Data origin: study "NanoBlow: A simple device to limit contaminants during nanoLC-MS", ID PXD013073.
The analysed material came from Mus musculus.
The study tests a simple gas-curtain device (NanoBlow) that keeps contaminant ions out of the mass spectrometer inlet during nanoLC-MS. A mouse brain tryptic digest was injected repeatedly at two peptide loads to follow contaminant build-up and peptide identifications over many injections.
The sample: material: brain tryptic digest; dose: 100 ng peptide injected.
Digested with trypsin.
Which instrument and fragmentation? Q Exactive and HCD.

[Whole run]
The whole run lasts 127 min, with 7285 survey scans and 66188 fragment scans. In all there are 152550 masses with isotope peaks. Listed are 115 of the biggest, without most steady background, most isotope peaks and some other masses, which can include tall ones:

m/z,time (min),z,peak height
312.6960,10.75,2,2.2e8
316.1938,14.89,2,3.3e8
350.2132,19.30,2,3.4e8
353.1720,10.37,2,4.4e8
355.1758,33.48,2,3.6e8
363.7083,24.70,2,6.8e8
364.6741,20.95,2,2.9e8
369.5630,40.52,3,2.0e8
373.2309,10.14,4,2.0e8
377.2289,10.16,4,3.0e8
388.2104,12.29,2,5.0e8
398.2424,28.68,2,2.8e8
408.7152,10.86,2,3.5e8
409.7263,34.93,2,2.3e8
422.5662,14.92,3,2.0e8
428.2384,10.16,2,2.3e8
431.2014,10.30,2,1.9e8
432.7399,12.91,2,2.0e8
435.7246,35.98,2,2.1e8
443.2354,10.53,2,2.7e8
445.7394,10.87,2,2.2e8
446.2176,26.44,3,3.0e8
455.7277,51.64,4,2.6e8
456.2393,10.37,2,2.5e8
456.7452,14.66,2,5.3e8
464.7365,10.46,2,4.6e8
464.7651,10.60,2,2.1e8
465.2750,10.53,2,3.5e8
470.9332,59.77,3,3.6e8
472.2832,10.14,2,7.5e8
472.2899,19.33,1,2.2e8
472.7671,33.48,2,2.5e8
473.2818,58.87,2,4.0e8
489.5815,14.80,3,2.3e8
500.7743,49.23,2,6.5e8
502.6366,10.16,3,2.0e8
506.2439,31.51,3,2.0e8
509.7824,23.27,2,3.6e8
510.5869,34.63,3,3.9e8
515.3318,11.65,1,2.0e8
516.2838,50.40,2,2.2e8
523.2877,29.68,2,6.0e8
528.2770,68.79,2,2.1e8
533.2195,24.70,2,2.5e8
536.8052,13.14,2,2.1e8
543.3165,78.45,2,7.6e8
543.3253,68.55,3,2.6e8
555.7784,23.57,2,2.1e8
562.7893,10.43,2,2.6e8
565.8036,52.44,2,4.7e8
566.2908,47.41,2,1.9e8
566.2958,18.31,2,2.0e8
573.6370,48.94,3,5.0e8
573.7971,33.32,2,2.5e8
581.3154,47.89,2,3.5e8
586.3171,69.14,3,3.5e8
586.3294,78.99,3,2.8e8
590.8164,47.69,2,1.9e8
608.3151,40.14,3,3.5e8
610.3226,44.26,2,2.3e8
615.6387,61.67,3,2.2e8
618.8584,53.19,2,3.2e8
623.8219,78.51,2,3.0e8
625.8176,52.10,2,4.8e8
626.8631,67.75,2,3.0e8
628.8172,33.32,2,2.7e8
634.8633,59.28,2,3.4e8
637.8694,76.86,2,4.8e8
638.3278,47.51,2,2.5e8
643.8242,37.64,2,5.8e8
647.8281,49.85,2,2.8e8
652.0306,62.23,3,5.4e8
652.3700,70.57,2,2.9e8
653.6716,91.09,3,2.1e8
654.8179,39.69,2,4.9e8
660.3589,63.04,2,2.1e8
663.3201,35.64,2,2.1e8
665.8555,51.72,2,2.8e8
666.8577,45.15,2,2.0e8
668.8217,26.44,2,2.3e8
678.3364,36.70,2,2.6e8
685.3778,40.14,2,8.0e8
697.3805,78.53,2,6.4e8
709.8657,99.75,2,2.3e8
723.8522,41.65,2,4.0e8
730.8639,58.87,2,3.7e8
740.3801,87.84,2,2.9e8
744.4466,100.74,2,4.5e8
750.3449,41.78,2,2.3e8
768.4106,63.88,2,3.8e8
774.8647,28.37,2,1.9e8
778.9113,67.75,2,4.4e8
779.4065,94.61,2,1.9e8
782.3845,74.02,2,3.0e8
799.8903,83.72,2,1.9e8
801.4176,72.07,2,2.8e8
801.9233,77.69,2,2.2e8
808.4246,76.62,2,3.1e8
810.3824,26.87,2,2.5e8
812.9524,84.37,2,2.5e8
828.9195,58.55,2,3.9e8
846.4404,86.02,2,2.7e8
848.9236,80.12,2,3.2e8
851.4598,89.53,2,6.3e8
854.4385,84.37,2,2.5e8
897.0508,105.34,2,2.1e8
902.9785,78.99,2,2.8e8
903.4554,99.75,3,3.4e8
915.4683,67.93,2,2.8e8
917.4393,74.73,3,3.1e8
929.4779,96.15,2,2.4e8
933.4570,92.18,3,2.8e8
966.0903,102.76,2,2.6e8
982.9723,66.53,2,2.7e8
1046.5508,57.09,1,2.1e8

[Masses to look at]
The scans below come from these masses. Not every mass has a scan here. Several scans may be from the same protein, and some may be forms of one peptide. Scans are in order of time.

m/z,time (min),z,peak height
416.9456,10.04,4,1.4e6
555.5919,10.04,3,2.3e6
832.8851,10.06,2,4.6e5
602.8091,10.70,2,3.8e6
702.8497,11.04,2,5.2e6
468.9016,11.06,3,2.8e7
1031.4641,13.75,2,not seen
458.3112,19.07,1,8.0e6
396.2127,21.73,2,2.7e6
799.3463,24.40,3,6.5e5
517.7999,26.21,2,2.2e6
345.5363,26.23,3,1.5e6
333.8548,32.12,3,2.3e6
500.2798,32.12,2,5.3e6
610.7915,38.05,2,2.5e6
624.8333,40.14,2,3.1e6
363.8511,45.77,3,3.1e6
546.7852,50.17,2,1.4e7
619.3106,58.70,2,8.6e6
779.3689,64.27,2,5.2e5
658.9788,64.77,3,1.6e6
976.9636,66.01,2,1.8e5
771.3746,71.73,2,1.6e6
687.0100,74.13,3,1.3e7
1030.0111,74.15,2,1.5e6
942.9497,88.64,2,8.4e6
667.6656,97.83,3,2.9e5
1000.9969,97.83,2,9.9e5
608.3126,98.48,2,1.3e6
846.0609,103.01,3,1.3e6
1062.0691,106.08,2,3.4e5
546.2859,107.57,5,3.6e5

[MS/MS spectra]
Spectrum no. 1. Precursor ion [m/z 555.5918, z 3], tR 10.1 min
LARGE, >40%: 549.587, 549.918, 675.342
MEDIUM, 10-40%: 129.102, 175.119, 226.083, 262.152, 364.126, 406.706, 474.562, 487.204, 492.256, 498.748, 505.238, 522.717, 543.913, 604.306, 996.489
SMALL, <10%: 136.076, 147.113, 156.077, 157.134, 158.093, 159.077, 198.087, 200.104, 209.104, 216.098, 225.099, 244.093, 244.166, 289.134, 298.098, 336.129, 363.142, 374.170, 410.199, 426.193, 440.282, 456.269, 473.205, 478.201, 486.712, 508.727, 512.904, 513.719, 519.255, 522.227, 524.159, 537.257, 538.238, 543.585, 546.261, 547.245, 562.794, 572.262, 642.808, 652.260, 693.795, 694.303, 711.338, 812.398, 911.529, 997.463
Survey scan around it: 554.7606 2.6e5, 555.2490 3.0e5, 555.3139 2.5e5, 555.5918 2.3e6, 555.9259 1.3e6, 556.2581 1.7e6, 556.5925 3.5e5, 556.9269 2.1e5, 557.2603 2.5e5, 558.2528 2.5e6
Putative peptide: QDHC[Carbamidomethyl]KPSHAVNESR
Assignment confidence: confident
Alternatives: n/a
From: N-terminal EF-hand calcium-binding protein 2 (Necab2, Q91ZP9)
Annotation: y1 +R (175.119) | y2 +S (262.152) | y4 +NE (505.238) | y5 +V (604.306) | y6 +A (675.342) | y7 +H (812.398) | y7^2 (406.706) | y9 +PS (996.489) | y9^2 (498.748) | y10^2 +K (562.794) | y11^2 +C[Carbamidomethyl] (642.808) | y12^2 +H (711.338) | y12^3 (474.562) | y13^3 +D (512.904) | b2 +QD (244.093) | y1-NH3 (158.093) | y3-NH3 (374.170) | b2-H2O (226.083) | b3-H2O (363.142) | b3-NH3 (364.126) | b4-NH3 (524.159) | b8-H2O^2 (486.712) | b8-NH3^2 (487.204) | b9-H2O^2 (522.227) | b9-NH3^2 (522.717) | b12-NH3^2 (693.795) | a2 (216.098) | p-H2O^3 (549.587) | p-NH3^3 (549.918) | internal HA (209.104) | internal SH (225.099) | internal C[Carbamidomethyl]K (289.134) | internal HC[Carbamidomethyl] (298.098) | internal HC[Carbamidomethyl]K (426.193) | internal PSHAV (492.256) | b12-NH3^2 13C (694.303)

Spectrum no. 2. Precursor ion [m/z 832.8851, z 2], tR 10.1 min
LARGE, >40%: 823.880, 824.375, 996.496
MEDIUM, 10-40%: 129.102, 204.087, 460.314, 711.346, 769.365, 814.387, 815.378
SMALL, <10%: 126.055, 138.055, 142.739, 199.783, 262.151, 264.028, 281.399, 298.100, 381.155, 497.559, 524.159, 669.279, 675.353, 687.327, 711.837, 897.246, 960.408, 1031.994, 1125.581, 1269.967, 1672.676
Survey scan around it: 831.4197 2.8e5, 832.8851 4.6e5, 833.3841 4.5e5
Same neutral mass as scan 1, at another charge and at about the same time. Shared peaks include scan 1's y2, y6, y9 and y12^2.
Putative peptide: QDHC[Carbamidomethyl]KPSHAVNESR
Assignment confidence: probable
Alternatives: n/a
From: N-terminal EF-hand calcium-binding protein 2 (Necab2, Q91ZP9)
Annotation: y2 +SR (262.151) | y6 (675.353) | y9 +PSH (996.496) | y12^2 +HC[Carbamidomethyl]K (711.346) | b3 +QDH (381.155) | b5 +C[Carbamidomethyl]K (669.279) | b4-NH3 (524.159) | p-H2O^2 (823.880) | p-NH3^2 (824.375) | internal HC[Carbamidomethyl] (298.100)

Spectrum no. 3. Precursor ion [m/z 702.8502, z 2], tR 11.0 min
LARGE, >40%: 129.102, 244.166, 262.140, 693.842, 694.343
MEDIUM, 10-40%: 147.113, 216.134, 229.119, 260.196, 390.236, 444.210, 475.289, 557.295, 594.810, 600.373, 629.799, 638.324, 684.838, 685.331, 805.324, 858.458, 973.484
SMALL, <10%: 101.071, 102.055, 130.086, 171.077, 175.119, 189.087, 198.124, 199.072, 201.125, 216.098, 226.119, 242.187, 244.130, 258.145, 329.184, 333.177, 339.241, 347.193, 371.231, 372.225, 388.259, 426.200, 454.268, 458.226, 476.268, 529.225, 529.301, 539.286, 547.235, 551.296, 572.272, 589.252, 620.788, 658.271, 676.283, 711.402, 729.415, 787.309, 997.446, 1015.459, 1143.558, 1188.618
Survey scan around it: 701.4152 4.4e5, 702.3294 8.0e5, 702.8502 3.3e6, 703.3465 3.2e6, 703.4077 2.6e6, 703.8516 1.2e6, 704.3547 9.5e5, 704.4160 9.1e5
Putative peptide: ESSKDEEPLKDK
Assignment confidence: confident
Alternatives: n/a
From: Microtubule-associated protein 2 (Map2, P20357)
Annotation: y1 +K (147.113) | y2 +D (262.140) | y3 +K (390.236) | y5 +PL (600.373) | y6 +E (729.415) | y7 +E (858.458) | y8 +D (973.484) | y9^2 +K (551.296) | y10 +S (1188.618) | y10^2 (594.810) | y11^2 +S (638.324) | b5 (547.235) | b6 +E (676.283) | b7 +E (805.324) | b9 +PL (1015.459) | b10 +K (1143.558) | b11^2 +D (629.799) | y1-H2O (129.102) | y1-NH3 (130.086) | y2-H2O (244.130) | y3-H2O (372.225) | y6-H2O (711.402) | b2-H2O (199.072) | b5-H2O (529.225) | b6-H2O (658.271) | b7-H2O (787.309) | b9-H2O (997.446) | b11-H2O^2 (620.788) | a1 (102.055) | a2 (189.087) | p-H2O^2 (693.842) | internal SK-H2O (198.124) | internal SK (216.134) | internal LK (242.187) | internal PLK (339.241) | internal PLKD (454.268) | p-H2O^2 13C (694.343)

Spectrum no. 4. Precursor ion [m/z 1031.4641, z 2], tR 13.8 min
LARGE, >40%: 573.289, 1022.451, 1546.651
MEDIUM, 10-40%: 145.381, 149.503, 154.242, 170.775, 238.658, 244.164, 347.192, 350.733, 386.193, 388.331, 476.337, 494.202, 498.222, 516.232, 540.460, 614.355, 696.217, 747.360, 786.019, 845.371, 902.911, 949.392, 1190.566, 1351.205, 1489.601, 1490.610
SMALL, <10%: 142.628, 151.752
Putative peptide: EEKEEAEEKEEEPEAEK
Assignment confidence: possible
Alternatives: n/a
From: Neurofilament medium polypeptide (Nefm, P08553), if the peptide is right
Annotation: y3 +AEK (347.192) | y5 +PE (573.289) | y13 (1546.651) | b4 (516.232) | b12 (1489.601) | b4-H2O (498.222) | b16-H2O^2 (949.392) | p-H2O^2 (1022.451) | b12 13C (1490.610)

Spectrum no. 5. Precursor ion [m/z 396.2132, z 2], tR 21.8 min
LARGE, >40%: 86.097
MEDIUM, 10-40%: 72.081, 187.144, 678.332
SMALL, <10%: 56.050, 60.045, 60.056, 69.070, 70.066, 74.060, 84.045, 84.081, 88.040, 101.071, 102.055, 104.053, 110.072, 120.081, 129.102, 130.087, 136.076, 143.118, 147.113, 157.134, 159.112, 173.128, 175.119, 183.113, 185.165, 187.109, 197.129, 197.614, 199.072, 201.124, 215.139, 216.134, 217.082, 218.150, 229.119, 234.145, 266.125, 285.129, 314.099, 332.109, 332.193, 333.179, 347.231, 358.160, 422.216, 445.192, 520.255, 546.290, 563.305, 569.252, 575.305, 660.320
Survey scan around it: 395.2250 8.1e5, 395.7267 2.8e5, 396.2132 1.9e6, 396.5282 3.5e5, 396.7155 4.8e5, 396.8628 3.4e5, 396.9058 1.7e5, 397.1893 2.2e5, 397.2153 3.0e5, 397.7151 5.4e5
Putative peptide: IDTDLSK
Assignment confidence: probable
Alternatives: n/a
From: Succinate dehydrogenase [ubiquinone] iron-sulfur subunit, mitochondrial (Sdhb, Q9CQA3)
Annotation: y1 +K (147.113) | y2 +S (234.145) | y3 +L (347.231) | y5 +TD (563.305) | y6 +D (678.332) | b2 +ID (229.119) | b4 +TD (445.192) | y1-H2O (129.102) | y1-NH3 (130.087) | y2-H2O (216.134) | y6-H2O (660.320) | a2 (201.124) | internal DT-H2O (199.072) | internal DT (217.082) | internal DTD-H2O (314.099) | internal DTD (332.109) | Imm-S (60.045) | Imm-T (74.060) | Imm-K-NH3 (84.081) | Imm-L/I (86.097) | Imm-D (88.040)

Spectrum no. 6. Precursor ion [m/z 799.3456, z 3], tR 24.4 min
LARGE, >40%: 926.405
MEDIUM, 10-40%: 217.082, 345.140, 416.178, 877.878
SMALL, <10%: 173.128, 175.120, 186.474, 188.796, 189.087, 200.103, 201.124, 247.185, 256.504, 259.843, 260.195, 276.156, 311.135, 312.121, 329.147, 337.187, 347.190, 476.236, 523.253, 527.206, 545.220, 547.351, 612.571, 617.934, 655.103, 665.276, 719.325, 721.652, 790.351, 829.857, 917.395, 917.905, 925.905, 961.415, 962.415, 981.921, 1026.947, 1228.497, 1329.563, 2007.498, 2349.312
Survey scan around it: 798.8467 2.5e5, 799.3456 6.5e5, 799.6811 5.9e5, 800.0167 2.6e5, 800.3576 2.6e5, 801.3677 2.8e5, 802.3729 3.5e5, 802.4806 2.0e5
Putative peptide: SEQAEPPAAADTHEAGDQN[Deamidated]EAEK
Assignment confidence: likely
Alternatives: SEQAEPPAAADTHEAGDQ[Deamidated]NEAEK, unlikely
Same sequence; the site is what is uncertain.
From: Na(+)/H(+) exchange regulatory cofactor NHE-RF1 (Nherf1, P70441)
Annotation (first sequence): y2 +EK (276.156) | y3 +A (347.190) | y4 +E (476.236) | y6 +QN[Deamidated] (719.325) | y9 +AGD (962.415) | y11 +HE (1228.497) | y12 +T (1329.563) | y12^2 (665.276) | y17^2 (877.878) | y18^2 +P (926.405) | b2 +SE (217.082) | b3 +Q (345.140) | b4 +A (416.178) | b5 +E (545.220) | y18-H2O^2 (917.395) | y19-H2O^2 (981.921) | b5-H2O (527.206) | a2 (189.087) | internal QA (200.103) | internal EQA-H2O (311.135) | internal EQA (329.147) | internal PPAA (337.187) | internal PPAAAD (523.253)

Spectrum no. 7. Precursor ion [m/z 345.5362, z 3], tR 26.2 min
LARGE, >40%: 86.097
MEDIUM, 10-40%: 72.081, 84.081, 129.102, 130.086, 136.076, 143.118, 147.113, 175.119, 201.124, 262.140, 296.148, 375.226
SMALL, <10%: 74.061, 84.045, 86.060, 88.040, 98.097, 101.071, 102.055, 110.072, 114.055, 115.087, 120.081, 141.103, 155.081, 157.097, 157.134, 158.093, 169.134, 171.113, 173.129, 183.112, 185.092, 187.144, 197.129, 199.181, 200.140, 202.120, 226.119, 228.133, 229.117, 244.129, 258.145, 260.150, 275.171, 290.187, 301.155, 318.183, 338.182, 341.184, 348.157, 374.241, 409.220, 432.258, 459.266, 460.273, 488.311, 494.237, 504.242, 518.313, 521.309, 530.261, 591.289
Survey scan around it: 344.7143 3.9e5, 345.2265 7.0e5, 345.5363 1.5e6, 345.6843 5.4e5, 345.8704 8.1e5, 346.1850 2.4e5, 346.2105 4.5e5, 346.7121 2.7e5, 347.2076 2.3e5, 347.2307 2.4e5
Putative peptide: AKPSYLIDK
Assignment confidence: confident
Alternatives: n/a
From: Nck-associated protein 1 (Nckap1, P28660)
Annotation: y1 +K (147.113) | y1^2 (74.061) | y2 +D (262.140) | y3 +I (375.226) | y4 +L (488.311) | b2 +AK (200.140) | y1-H2O (129.102) | y1-NH3 (130.086) | y2-H2O (244.129) | b2-NH3 (183.112) | b5-NH3 (530.261) | internal PSY (348.157) | Imm-K-NH3 (84.081) | Imm-L/I (86.097) | Imm-D (88.040) | Imm-Y (136.076)

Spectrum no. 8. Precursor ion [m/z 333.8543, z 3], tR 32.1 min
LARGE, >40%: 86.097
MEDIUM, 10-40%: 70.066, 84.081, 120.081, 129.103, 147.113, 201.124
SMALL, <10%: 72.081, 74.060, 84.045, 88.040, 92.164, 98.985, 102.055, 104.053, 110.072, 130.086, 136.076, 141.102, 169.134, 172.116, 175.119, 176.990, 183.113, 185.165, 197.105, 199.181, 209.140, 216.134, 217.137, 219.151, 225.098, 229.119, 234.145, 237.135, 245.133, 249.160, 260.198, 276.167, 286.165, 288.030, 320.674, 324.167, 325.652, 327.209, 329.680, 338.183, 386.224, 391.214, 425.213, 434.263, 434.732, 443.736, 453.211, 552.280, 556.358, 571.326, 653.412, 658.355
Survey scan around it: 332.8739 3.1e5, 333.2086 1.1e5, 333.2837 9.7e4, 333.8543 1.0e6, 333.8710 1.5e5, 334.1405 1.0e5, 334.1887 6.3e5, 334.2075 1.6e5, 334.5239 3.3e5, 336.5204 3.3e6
Putative peptide: IDLSHVTSK
Assignment confidence: confident
Alternatives: n/a
From: Microtubule-associated protein 2 (Map2, P20357)
Annotation: y1 +K (147.113) | y1^2 (74.060) | y2 +S (234.145) | y4 +VT (434.263) | y5 +H (571.326) | y5^2 (286.165) | y6 +S (658.355) | y6^2 (329.680) | y7^2 +L (386.224) | y8^2 +D (443.736) | b2 +ID (229.119) | y1-H2O (129.103) | y1-NH3 (130.086) | y2-H2O (216.134) | y6-H2O^2 (320.674) | y8-H2O^2 (434.732) | a2 (201.124) | internal SH-CO (197.105) | internal HV-CO (209.140) | internal SH (225.098) | internal HV (237.135) | internal SHV (324.167) | internal LSH (338.183) | internal SHVT (425.213) | internal DLSH (453.211) | Imm-V (72.081) | Imm-K-NH3 (84.081) | Imm-L/I (86.097) | Imm-D (88.040) | Imm-H (110.072)

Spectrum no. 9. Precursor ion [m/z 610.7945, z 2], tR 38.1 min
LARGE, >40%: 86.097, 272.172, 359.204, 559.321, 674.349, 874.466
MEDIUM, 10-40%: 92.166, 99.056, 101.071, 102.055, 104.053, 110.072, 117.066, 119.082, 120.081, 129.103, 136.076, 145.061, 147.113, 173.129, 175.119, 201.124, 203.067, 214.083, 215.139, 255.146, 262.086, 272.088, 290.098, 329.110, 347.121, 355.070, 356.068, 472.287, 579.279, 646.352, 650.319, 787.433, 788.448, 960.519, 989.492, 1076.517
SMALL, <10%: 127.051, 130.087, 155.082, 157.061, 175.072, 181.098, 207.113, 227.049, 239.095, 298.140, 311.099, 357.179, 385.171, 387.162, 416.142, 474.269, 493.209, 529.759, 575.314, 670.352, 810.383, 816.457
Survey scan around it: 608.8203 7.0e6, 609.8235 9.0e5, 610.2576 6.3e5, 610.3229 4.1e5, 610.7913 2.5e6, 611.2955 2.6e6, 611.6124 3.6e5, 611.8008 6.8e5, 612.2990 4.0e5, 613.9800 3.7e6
Putative peptide: GSSDSLDSLSPR
Assignment confidence: confident
Alternatives: n/a
From: Neurabin-1 (Ppp1r9a, H3BJD6)
Annotation: y1 +R (175.119) | y2 +P (272.172) | y3 +S (359.204) | y4 +L (472.287) | y5 +S (559.321) | y6 +D (674.349) | y7 +L (787.433) | y8 +S (874.466) | y9 +D (989.492) | y10 +S (1076.517) | b2 +GS (145.061) | b4 +SD (347.121) | y2-NH3 (255.146) | y10-H2O^2 (529.759) | b2-H2O (127.051) | b3-H2O (214.083) | b4-H2O (329.110) | b5-H2O (416.142) | a2 (117.066) | internal SS-H2O (157.061) | internal SL-CO (173.129) | internal SS (175.072) | internal SL (201.124) | internal SD (203.067) | internal SSD-H2O (272.088) | internal SSD (290.098) | Imm-L/I (86.097)

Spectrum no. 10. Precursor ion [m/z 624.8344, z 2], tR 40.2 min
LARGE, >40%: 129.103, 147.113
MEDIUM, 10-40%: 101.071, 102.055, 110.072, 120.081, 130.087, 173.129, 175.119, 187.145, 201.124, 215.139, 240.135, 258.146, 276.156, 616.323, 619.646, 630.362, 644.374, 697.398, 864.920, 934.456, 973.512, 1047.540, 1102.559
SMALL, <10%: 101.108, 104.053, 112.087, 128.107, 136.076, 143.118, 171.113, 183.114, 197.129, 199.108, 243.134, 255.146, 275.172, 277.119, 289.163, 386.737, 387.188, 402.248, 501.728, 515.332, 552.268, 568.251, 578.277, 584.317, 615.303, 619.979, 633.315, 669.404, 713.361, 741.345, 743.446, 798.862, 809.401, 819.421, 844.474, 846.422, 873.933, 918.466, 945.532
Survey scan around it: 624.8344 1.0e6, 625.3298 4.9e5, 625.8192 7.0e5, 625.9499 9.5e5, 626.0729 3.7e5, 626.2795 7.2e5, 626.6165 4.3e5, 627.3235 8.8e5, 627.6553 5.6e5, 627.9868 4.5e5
Putative peptide: REIQGLFEEK
Assignment confidence: confident
Alternatives: n/a
From: Microtubule-associated protein 2 (Map2, P20357)
Annotation: y1 +K (147.113) | y2 +E (276.156) | y4 +FE (552.268) | b5 (584.317) | b6 +L (697.398) | b7 +F (844.474) | b8 +E (973.512) | b9 +E (1102.559) | y1-H2O (129.103) | y1-NH3 (130.087) | y2-H2O (258.146) | y3-H2O (387.188) | a6 (669.404) | p-NH3^2 (616.323) | Imm-Q (101.071) | Imm-K (101.108) | Imm-E (102.055) | Imm-R-NH3 (112.087) | Imm-F (120.081)

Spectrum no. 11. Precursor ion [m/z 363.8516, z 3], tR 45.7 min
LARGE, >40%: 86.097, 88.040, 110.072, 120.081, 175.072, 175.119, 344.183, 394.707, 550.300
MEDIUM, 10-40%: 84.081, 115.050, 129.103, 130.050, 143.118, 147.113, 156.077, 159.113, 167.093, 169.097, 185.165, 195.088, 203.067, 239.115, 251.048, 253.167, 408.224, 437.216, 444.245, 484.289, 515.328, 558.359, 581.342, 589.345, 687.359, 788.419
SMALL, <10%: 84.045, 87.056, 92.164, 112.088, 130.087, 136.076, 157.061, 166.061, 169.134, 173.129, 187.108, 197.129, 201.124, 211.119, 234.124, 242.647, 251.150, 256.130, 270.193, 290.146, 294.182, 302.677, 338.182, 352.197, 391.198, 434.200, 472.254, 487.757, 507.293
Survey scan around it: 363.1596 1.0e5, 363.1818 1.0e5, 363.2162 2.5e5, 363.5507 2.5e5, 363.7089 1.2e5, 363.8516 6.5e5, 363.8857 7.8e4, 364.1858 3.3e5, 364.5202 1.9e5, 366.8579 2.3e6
Putative peptide: DSVTHLFDR
Assignment confidence: confident
Alternatives: n/a
From: Synaptic vesicle membrane protein VAT-1 homolog-like (Vat1l, Q80TB8)
Annotation: y1 +R (175.119) | y2 +D (290.146) | y3 +F (437.216) | y4 +L (550.300) | y5 +H (687.359) | y5^2 (344.183) | y6^2 +T (394.707) | y7^2 +V (444.245) | y8^2 +S (487.757) | b2 +DS (203.067) | a1 (88.040) | a2 (175.072) | internal SV-CO (159.113) | internal SV-H2O (169.097) | internal VT-CO (173.129) | internal SV (187.108) | internal VT (201.124) | internal TH-CO (211.119) | internal TH (239.115) | internal HL (251.150) | internal VTH (338.182) | internal THL (352.197) | Imm-L/I (86.097) | Imm-H (110.072) | Imm-R-NH3 (112.088) | Imm-F (120.081)
Another precursor seems to contribute: LRVDPVNFK/3 at m/z 363.22, with y1 (147.113) | b2 (270.193) | y2 (294.182) | y3 (408.224) | b4 (484.289) | y4 (507.293) | b5 (581.342)

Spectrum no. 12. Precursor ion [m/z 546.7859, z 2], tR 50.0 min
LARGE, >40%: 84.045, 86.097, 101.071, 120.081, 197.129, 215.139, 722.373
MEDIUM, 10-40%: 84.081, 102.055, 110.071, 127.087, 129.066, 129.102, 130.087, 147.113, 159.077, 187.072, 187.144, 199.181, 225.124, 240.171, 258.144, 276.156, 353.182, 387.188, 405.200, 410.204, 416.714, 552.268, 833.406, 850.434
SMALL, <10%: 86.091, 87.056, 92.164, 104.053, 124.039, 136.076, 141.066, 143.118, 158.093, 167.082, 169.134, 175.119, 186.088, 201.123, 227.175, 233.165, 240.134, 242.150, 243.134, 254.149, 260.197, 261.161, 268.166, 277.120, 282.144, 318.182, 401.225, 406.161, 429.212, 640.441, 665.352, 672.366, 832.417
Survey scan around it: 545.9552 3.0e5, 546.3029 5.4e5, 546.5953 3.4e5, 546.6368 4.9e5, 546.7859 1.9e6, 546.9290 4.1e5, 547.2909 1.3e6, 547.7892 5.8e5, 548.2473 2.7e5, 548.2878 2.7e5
Against scan 10, the neutral mass is about 156.10 Da lighter. Shared peaks include that scan's y1, y2 and y4.
Putative peptide: EIQGLFEEK
Assignment confidence: confident
Alternatives: n/a
From: Microtubule-associated protein 2 (Map2, P20357)
Annotation: y1 +K (147.113) | y2 +E (276.156) | y3 +E (405.200) | y4 +F (552.268) | y5 +L (665.352) | y6 +G (722.373) | y7 +Q (850.434) | b2 +EI (243.134) | y1-H2O (129.102) | y1-NH3 (130.087) | y2-H2O (258.144) | y3-H2O (387.188) | y7-H2O (832.417) | y7-NH3 (833.406) | y7-H2O^2 (416.714) | b2-H2O (225.124) | b3-H2O (353.182) | b4-H2O (410.204) | a1 (102.055) | a2 (215.139) | internal QG-CO (158.093) | internal QG (186.088) | internal LF-CO (233.165) | internal IQ (242.150) | internal LF (261.161) | internal FE (277.120) | internal GLF (318.182) | internal FEE (406.161) | Imm-E-H2O (84.045) | Imm-K-NH3 (84.081) | Imm-L/I (86.097) | Imm-Q (101.071) | Imm-F (120.081)

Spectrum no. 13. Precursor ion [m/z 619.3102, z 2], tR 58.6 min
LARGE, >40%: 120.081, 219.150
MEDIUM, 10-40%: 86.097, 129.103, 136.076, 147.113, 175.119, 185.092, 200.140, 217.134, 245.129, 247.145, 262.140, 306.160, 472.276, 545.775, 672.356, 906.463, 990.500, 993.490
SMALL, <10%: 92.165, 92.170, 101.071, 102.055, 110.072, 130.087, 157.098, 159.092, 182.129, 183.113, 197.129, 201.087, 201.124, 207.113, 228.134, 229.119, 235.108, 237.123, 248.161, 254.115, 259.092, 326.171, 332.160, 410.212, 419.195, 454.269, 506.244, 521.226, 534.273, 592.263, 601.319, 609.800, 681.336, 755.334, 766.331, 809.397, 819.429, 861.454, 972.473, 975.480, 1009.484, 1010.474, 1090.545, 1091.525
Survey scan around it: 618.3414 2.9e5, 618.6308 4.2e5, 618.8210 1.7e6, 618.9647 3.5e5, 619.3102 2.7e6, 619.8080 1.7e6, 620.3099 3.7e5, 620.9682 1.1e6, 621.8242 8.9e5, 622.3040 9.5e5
Putative peptide: FPSSFAEPLDK
Assignment confidence: confident
Alternatives: n/a
From: Microtubule-associated protein 2 (Map2, P20357)
Annotation: y1 +K (147.113) | y2 +D (262.140) | y4 +PL (472.276) | y5 +E (601.319) | y6 +A (672.356) | y7 +F (819.429) | y7^2 (410.212) | y8 +S (906.463) | y9 +S (993.490) | y10 +P (1090.545) | y10^2 (545.775) | b2 +FP (245.129) | b3 +S (332.160) | b4 +S (419.195) | y1-H2O (129.103) | y1-NH3 (130.087) | y4-H2O (454.269) | y9-H2O (975.480) | a2 (217.134) | internal PS-CO (157.098) | internal PS (185.092) | internal AE (201.087) | internal LD-CO (201.124) | internal SF-CO (207.113) | internal LD (229.119) | internal SF (235.108) | internal PLD (326.171) | Imm-L/I (86.097) | Imm-E (102.055) | Imm-F (120.081)

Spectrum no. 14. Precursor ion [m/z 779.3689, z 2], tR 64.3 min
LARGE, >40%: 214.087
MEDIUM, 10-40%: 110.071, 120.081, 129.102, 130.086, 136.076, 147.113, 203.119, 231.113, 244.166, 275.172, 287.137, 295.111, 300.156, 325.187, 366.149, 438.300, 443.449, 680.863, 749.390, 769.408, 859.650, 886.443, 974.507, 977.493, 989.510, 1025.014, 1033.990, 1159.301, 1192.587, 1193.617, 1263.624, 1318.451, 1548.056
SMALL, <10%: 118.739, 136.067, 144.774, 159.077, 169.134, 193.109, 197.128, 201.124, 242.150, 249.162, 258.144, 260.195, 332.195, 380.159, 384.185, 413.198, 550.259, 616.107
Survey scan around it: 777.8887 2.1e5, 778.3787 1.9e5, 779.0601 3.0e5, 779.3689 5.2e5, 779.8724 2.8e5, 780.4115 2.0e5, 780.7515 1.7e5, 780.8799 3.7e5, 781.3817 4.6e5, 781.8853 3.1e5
Putative peptide: FM[Oxidation]ATNDLMTELQK
Assignment confidence: confident
Alternatives: n/a
From: Cullin-associated NEDD8-dissociated protein 1 (Cand1, Q6ZQ38)
Annotation: y1 +K (147.113) | y2 +Q (275.172) | y6 (749.390) | y8 +DL (977.493) | y10 +TN (1192.587) | y11 +A (1263.624) | b2 +FM[Oxidation] (295.111) | b3 +A (366.149) | y1-H2O (129.102) | y1-NH3 (130.086) | y2-NH3 (258.144) | b2-CH4SO (231.113) | internal ATN (287.137) | Imm-F (120.081)

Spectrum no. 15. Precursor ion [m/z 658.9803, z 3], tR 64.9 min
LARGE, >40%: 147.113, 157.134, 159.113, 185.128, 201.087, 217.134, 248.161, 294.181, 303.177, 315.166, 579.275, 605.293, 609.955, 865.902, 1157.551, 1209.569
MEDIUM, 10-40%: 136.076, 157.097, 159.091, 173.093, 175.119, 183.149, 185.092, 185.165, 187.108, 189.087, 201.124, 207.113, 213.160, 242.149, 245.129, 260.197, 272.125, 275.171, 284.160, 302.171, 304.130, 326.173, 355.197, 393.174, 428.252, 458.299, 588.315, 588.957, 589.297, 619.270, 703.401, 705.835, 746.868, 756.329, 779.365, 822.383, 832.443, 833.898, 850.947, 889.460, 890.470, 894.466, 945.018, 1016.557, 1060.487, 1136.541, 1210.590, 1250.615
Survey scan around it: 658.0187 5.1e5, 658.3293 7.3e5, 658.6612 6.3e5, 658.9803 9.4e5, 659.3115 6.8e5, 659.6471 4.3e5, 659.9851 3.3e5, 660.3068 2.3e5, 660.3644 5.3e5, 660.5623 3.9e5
Against scan 13, the neutral mass is about 737.31 Da heavier. Recurring here: scan 13's b2 and y1. Moved by the same mass: that scan's y4 to 1209.569 (y10 here).
Putative peptide: FPSSFAEPLDKGEM[Oxidation]EFK
Assignment confidence: probable
Alternatives: n/a
From: Microtubule-associated protein 2 (Map2, P20357)
Annotation: y1 +K (147.113) | y2 +F (294.181) | y6 (756.329) | y10 (1209.569) | y10^2 (605.293) | y14^2 (822.383) | y15^2 +S (865.902) | y16^3 +P (609.955) | b2 +FP (245.129) | y15-CH4SO^2 (833.898) | a2 (217.134) | internal PSS (272.125) | internal KGE (315.166) | internal PLD (326.173) | internal SSFA (393.174) | internal PSSFAE (619.270)

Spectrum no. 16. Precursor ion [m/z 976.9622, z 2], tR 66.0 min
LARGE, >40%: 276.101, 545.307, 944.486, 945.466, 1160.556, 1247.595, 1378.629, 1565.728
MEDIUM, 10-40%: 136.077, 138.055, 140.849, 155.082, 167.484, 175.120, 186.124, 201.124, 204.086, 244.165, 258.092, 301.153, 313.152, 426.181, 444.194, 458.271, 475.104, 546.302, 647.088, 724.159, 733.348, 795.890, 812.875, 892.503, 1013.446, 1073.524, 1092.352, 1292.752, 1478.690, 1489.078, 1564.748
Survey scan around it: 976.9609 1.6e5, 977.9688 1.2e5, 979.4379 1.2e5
Putative peptide: GSMISVMSSEGNIDSPVSR
Assignment confidence: confident
Alternatives: n/a
From: Neurofibromin (Nf1, Q04690)
Annotation: y1 +R (175.120) | y4 +PVS (458.271) | y5 +S (545.307) | y9 (944.486) | y10 +E (1073.524) | y11 +S (1160.556) | y12 +S (1247.595) | y13 +M (1378.629) | y15 +SV (1564.748) | b3 +GSM (276.101) | b3-H2O (258.092) | internal IS (201.124)

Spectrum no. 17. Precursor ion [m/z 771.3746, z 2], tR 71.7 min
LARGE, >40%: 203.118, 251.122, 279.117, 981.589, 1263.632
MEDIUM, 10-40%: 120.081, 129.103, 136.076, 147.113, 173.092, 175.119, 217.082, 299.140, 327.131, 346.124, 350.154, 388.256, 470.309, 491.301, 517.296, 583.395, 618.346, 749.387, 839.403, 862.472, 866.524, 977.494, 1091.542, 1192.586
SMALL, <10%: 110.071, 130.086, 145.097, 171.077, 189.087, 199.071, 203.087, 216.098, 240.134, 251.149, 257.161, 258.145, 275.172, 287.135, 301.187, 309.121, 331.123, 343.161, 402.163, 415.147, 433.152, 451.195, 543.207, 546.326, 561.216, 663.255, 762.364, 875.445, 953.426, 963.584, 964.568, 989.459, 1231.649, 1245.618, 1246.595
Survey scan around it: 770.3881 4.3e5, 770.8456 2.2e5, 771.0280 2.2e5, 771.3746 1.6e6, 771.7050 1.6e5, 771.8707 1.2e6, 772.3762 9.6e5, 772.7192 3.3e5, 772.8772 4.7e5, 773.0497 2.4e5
Against scan 14, the neutral mass is about 15.99 Da lighter. Shared peaks include scan 14's y1, y2, y6, y8, y10 and y11. Shifted by that mass: that scan's b2 to 279.117, b3 to 350.154.
Putative peptide: FMATNDLMTELQK
Assignment confidence: confident
Alternatives: n/a
From: Cullin-associated NEDD8-dissociated protein 1 (Cand1, Q6ZQ38)
Annotation: y1 +K (147.113) | y2 +Q (275.172) | y3 +L (388.256) | y4 +E (517.296) | y5 +T (618.346) | y6 +M (749.387) | y7 +L (862.472) | y8 +D (977.494) | y9 +N (1091.542) | y10 +T (1192.586) | y11 +A (1263.632) | b2 +FM (279.117) | b3 +A (350.154) | y1-H2O (129.103) | y1-NH3 (130.086) | y2-H2O (257.161) | y2-NH3 (258.145) | y11-H2O (1245.618) | y11-NH3 (1246.595) | a2 (251.122) | p-H2O^2 (762.364) | internal AT-CO (145.097) | internal AT (173.092) | internal MA (203.087) | internal TN (216.098) | internal ATN (287.135) | internal TND (331.123) | internal NDL (343.161) | internal ATND (402.163) | Imm-F (120.081)

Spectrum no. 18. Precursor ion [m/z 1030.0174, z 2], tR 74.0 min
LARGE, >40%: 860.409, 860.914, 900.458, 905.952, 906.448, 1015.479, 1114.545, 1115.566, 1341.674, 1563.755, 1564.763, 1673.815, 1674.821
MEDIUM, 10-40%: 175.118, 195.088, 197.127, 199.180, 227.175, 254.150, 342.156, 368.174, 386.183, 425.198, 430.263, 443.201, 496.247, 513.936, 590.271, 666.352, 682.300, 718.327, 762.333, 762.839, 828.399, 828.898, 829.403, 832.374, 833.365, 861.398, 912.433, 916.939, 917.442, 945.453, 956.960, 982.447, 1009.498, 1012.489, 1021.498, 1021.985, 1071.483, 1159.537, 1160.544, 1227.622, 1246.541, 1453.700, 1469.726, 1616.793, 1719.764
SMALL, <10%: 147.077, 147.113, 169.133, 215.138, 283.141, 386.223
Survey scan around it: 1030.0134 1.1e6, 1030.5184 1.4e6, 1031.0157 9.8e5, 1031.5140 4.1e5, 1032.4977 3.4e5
Putative peptide: FTHGFQNIVDAYGIGTYR
Assignment confidence: confident
Alternatives: n/a
From: V-type proton ATPase 116 kDa subunit a 1 (Atp6v0a1, Q9Z1G4)
Annotation: y1 +R (175.118) | y4 +GTY (496.247) | y6 +GI (666.352) | y7 +Y (829.403) | y8 +A (900.458) | y9 +D (1015.479) | y10 +V (1114.545) | y11 +I (1227.622) | y12 +N (1341.674) | y13 +Q (1469.726) | y14 +F (1616.793) | y15 +G (1673.815) | y16^2 +H (905.952) | b3 +FTH (386.183) | b4 +G (443.201) | b5 +F (590.271) | b6 +Q (718.327) | b7 +N (832.374) | b8 +I (945.453) | b10 +VD (1159.537) | b14 (1563.755) | y15-H2O^2 (828.399) | y15-NH3^2 (828.898) | b3-H2O (368.174) | b4-H2O (425.198) | p-NH3^2 (1021.498) | internal HG (195.088) | internal HGF (342.156) | y16^2 13C (906.448) | b10 13C (1160.544) | b14 13C (1564.763) | y15 13C (1674.821)

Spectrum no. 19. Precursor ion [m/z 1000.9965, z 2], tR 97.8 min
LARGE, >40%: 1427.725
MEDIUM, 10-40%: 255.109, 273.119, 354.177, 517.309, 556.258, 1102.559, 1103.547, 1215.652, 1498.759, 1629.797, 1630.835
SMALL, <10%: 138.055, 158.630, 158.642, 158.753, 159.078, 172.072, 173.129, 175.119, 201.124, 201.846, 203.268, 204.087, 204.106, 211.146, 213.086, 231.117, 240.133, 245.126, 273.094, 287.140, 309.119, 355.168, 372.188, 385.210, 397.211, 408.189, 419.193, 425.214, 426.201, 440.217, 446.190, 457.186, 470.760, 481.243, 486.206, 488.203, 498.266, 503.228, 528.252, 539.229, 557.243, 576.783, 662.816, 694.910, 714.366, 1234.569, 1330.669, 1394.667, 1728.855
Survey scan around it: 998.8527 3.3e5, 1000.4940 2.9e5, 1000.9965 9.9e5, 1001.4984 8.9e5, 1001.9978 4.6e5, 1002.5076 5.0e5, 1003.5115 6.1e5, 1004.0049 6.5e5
Putative peptide: NGTVMAPDLPEMLDLAGTR
Assignment confidence: confident
Alternatives: n/a
From: Microtubule-associated protein 2 (Map2, P20357)
Annotation: y1 +R (175.119) | y5 (517.309) | y10 (1102.559) | y11 +L (1215.652) | y12 +D (1330.669) | y13 +P (1427.725) | y13^2 (714.366) | y14 +A (1498.759) | y15 +M (1629.797) | y16 +V (1728.855) | b2 +NG (172.072) | b3 +T (273.119) | b4 +V (372.188) | b5 +M (503.228) | b3-H2O (255.109) | b4-H2O (354.177) | b5-NH3 (486.206) | b6-H2O (556.258) | b6-NH3 (557.243) | a3 (245.126) | internal GT (159.078) | internal TV-CO (173.129) | internal TV (201.124) | internal LP (211.146) | internal PD (213.086) | internal VM (231.117) | internal APDL (397.211)

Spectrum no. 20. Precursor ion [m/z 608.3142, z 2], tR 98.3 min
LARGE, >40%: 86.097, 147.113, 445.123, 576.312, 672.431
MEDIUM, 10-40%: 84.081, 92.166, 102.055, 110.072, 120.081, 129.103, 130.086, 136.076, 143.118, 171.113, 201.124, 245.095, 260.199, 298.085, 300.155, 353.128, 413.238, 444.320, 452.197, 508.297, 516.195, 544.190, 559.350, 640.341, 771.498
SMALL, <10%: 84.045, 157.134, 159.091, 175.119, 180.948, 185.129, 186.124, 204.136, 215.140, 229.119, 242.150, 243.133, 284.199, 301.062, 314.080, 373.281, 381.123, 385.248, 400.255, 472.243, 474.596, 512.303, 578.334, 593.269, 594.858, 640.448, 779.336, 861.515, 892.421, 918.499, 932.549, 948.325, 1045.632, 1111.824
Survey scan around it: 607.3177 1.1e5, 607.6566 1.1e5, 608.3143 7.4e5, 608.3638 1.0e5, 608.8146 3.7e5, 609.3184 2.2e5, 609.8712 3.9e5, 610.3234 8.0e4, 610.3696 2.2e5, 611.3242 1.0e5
Putative peptide: C[Pyro-carbamidomethyl]GPM[Oxidation]VLDALIK
Assignment confidence: likely
Alternatives: n/a
From: Succinate dehydrogenase [ubiquinone] iron-sulfur subunit, mitochondrial (Sdhb, Q9CQA3), if the peptide is right
Annotation: y1 +K (147.113) | y2 +I (260.199) | y3 +L (373.281) | y4 +A (444.320) | y5 +D (559.350) | y6 +L (672.431) | y7 +V (771.498) | y9^2 +PM[Oxidation] (508.297) | b3 +C[Pyro-carbamidomethyl]GP (298.085) | b4 +M[Oxidation] (445.123) | b5 +V (544.190) | y1-H2O (129.103) | y1-NH3 (130.086) | b4-CH4SO (381.123) | b8-CH4SO (779.336) | b9-CH4SO (892.421) | a5 (516.195) | p-CH4SO^2 (576.312) | internal AL-CO (157.134) | internal AL (185.129) | internal LD-CO (201.124) | internal LD (229.119) | internal PM[Oxidation] (245.095) | internal LDA (300.155) | internal LDAL (413.238) | Imm-K-NH3 (84.081) | Imm-L/I (86.097)

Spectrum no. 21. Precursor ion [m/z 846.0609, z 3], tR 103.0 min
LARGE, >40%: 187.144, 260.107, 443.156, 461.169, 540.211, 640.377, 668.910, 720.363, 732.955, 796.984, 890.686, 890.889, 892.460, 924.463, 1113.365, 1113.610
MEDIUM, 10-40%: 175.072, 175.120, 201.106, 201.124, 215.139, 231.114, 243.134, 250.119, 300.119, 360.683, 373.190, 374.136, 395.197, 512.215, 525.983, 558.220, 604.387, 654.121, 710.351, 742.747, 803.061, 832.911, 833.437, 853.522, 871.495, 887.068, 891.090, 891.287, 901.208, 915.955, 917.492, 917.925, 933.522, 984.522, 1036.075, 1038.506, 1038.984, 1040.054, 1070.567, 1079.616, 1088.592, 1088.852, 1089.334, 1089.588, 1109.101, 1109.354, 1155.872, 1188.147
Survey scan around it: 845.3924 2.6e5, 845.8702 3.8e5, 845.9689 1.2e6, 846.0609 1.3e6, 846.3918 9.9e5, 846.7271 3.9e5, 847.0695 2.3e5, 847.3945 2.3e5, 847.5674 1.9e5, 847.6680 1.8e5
Putative peptide: [Gln->pyro-Glu]-QFDSPMPSPFHGGSFTLPLDTM[Oxidation]K
Assignment confidence: probable
Alternatives: n/a
From: Microtubule-associated protein 2 (Map2, P20357)
Annotation: y3 +TM[Oxidation]K (395.197) | y6 +PLD (720.363) | y6^2 (360.683) | y7 +L (833.437) | y13^2 (710.351) | y17^2 (924.463) | y19^2 +PM (1038.506) | b3 +[Gln->pyro-Glu]-QFD (374.136) | b4 +S (461.169) | b5 +P (558.220) | y17-CH4SO^2 (892.460) | y17-NH3^2 (915.955) | b4-H2O (443.156) | b5-H2O (540.211) | a2 (231.114) | internal DSP (300.119)

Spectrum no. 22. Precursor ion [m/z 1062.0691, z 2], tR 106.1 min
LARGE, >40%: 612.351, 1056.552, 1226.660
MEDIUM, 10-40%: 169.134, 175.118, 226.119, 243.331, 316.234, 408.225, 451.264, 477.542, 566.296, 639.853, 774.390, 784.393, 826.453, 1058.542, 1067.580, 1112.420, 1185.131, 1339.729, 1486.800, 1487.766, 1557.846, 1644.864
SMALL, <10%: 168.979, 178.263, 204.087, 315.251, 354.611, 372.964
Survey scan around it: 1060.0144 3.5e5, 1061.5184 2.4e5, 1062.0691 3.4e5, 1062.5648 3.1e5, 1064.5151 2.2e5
Putative peptide: APGGPVSAFLGIPFAEPPVGSR
Assignment confidence: probable
Alternatives: n/a
From: Acetylcholinesterase (Ache, P21836)
Annotation: y1 +R (175.118) | y6 (612.351) | y10 (1056.552) | y12 +GI (1226.660) | y13 +L (1339.729) | y14 +F (1486.800) | y15 +A (1557.846) | y16 +S (1644.864) | b3 +APG (226.119) | b7 (566.296) | b9 +AF (784.393) | b12 +LGI (1067.580) | internal PGGPV (408.225)

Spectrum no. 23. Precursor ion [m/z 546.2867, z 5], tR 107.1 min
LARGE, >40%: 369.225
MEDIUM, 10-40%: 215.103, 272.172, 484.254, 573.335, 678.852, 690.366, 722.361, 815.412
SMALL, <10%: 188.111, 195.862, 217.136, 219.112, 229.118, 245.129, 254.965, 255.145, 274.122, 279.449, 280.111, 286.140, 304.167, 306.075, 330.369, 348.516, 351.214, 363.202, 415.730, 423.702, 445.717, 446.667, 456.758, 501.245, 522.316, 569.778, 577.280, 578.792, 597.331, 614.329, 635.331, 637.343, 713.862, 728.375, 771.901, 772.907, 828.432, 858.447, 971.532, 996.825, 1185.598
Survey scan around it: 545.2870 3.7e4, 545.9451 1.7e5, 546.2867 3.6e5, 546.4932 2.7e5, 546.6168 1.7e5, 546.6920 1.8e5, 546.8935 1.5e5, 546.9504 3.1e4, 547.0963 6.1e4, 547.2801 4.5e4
Putative peptide: DVLSYHIPFLVSSIEDFKDHIPR
Assignment confidence: confident
Alternatives: n/a
From: Nck-associated protein 1 (Nckap1, P28660)
Annotation: y2 +PR (272.172) | y4 +HI (522.316) | y5 +D (637.343) | y7^2 +FK (456.758) | y9^2 +ED (578.792) | y10^2 +I (635.331) | y11^2 +S (678.852) | y12^2 +S (722.361) | y13^2 +V (771.901) | b2 +DV (215.103) | b7 (828.432) | y2-NH3 (255.145) | y12-NH3^2 (713.862) | internal LSYH (501.245)

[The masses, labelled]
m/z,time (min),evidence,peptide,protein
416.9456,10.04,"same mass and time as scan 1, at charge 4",QDHC[Carbamidomethyl]KPSHAVNESR,Necab2
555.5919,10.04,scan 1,QDHC[Carbamidomethyl]KPSHAVNESR,Necab2
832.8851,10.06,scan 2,QDHC[Carbamidomethyl]KPSHAVNESR,Necab2
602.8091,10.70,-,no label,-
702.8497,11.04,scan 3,ESSKDEEPLKDK,Map2
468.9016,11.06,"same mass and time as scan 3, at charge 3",ESSKDEEPLKDK,Map2
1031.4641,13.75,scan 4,EEKEEAEEKEEEPEAEK (uncertain),"Nefm, if the peptide is right"
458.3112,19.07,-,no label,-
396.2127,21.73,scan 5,IDTDLSK,Sdhb
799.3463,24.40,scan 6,SEQAEPPAAADTHEAGDQN[Deamidated]EAEK (site uncertain),Nherf1
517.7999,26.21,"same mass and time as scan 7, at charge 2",AKPSYLIDK,Nckap1
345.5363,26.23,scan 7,AKPSYLIDK,Nckap1
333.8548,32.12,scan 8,IDLSHVTSK,Map2
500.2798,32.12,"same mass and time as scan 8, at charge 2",IDLSHVTSK,Map2
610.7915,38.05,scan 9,GSSDSLDSLSPR,Ppp1r9a
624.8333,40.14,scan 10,REIQGLFEEK,Map2
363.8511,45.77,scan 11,DSVTHLFDR,Vat1l
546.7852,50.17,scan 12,EIQGLFEEK,Map2
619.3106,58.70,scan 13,FPSSFAEPLDK,Map2
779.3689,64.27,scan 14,FM[Oxidation]ATNDLMTELQK,Cand1
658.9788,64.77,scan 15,FPSSFAEPLDKGEM[Oxidation]EFK,Map2
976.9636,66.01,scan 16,GSMISVMSSEGNIDSPVSR,Nf1
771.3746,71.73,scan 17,FMATNDLMTELQK,Cand1
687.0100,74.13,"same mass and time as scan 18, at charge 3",FTHGFQNIVDAYGIGTYR,Atp6v0a1
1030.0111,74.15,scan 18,FTHGFQNIVDAYGIGTYR,Atp6v0a1
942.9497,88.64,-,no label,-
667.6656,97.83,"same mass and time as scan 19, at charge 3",NGTVMAPDLPEMLDLAGTR,Map2
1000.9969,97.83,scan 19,NGTVMAPDLPEMLDLAGTR,Map2
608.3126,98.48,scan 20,C[Pyro-carbamidomethyl]GPM[Oxidation]VLDALIK (uncertain),"Sdhb, if the peptide is right"
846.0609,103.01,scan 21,[Gln->pyro-Glu]-QFDSPMPSPFHGGSFTLPLDTM[Oxidation]K,Map2
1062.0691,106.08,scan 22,APGGPVSAFLGIPFAEPPVGSR,Ache
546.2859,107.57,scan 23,DVLSYHIPFLVSSIEDFKDHIPR,Nckap1

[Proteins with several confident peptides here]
- Scans 3, 8, 10, 12, 13, 15, 19 and 21: 8 peptides of Microtubule-associated protein 2 (Map2, P20357). These scans cover residues 167-183, 306-328, 363-374, 529-538, 800-818 and 1700-1708 of its 1828 residues.
- Scans 7 and 23: 2 peptides of Nck-associated protein 1 (Nckap1, P28660). These scans cover residues 43-51 and 926-948 of its 1128 residues.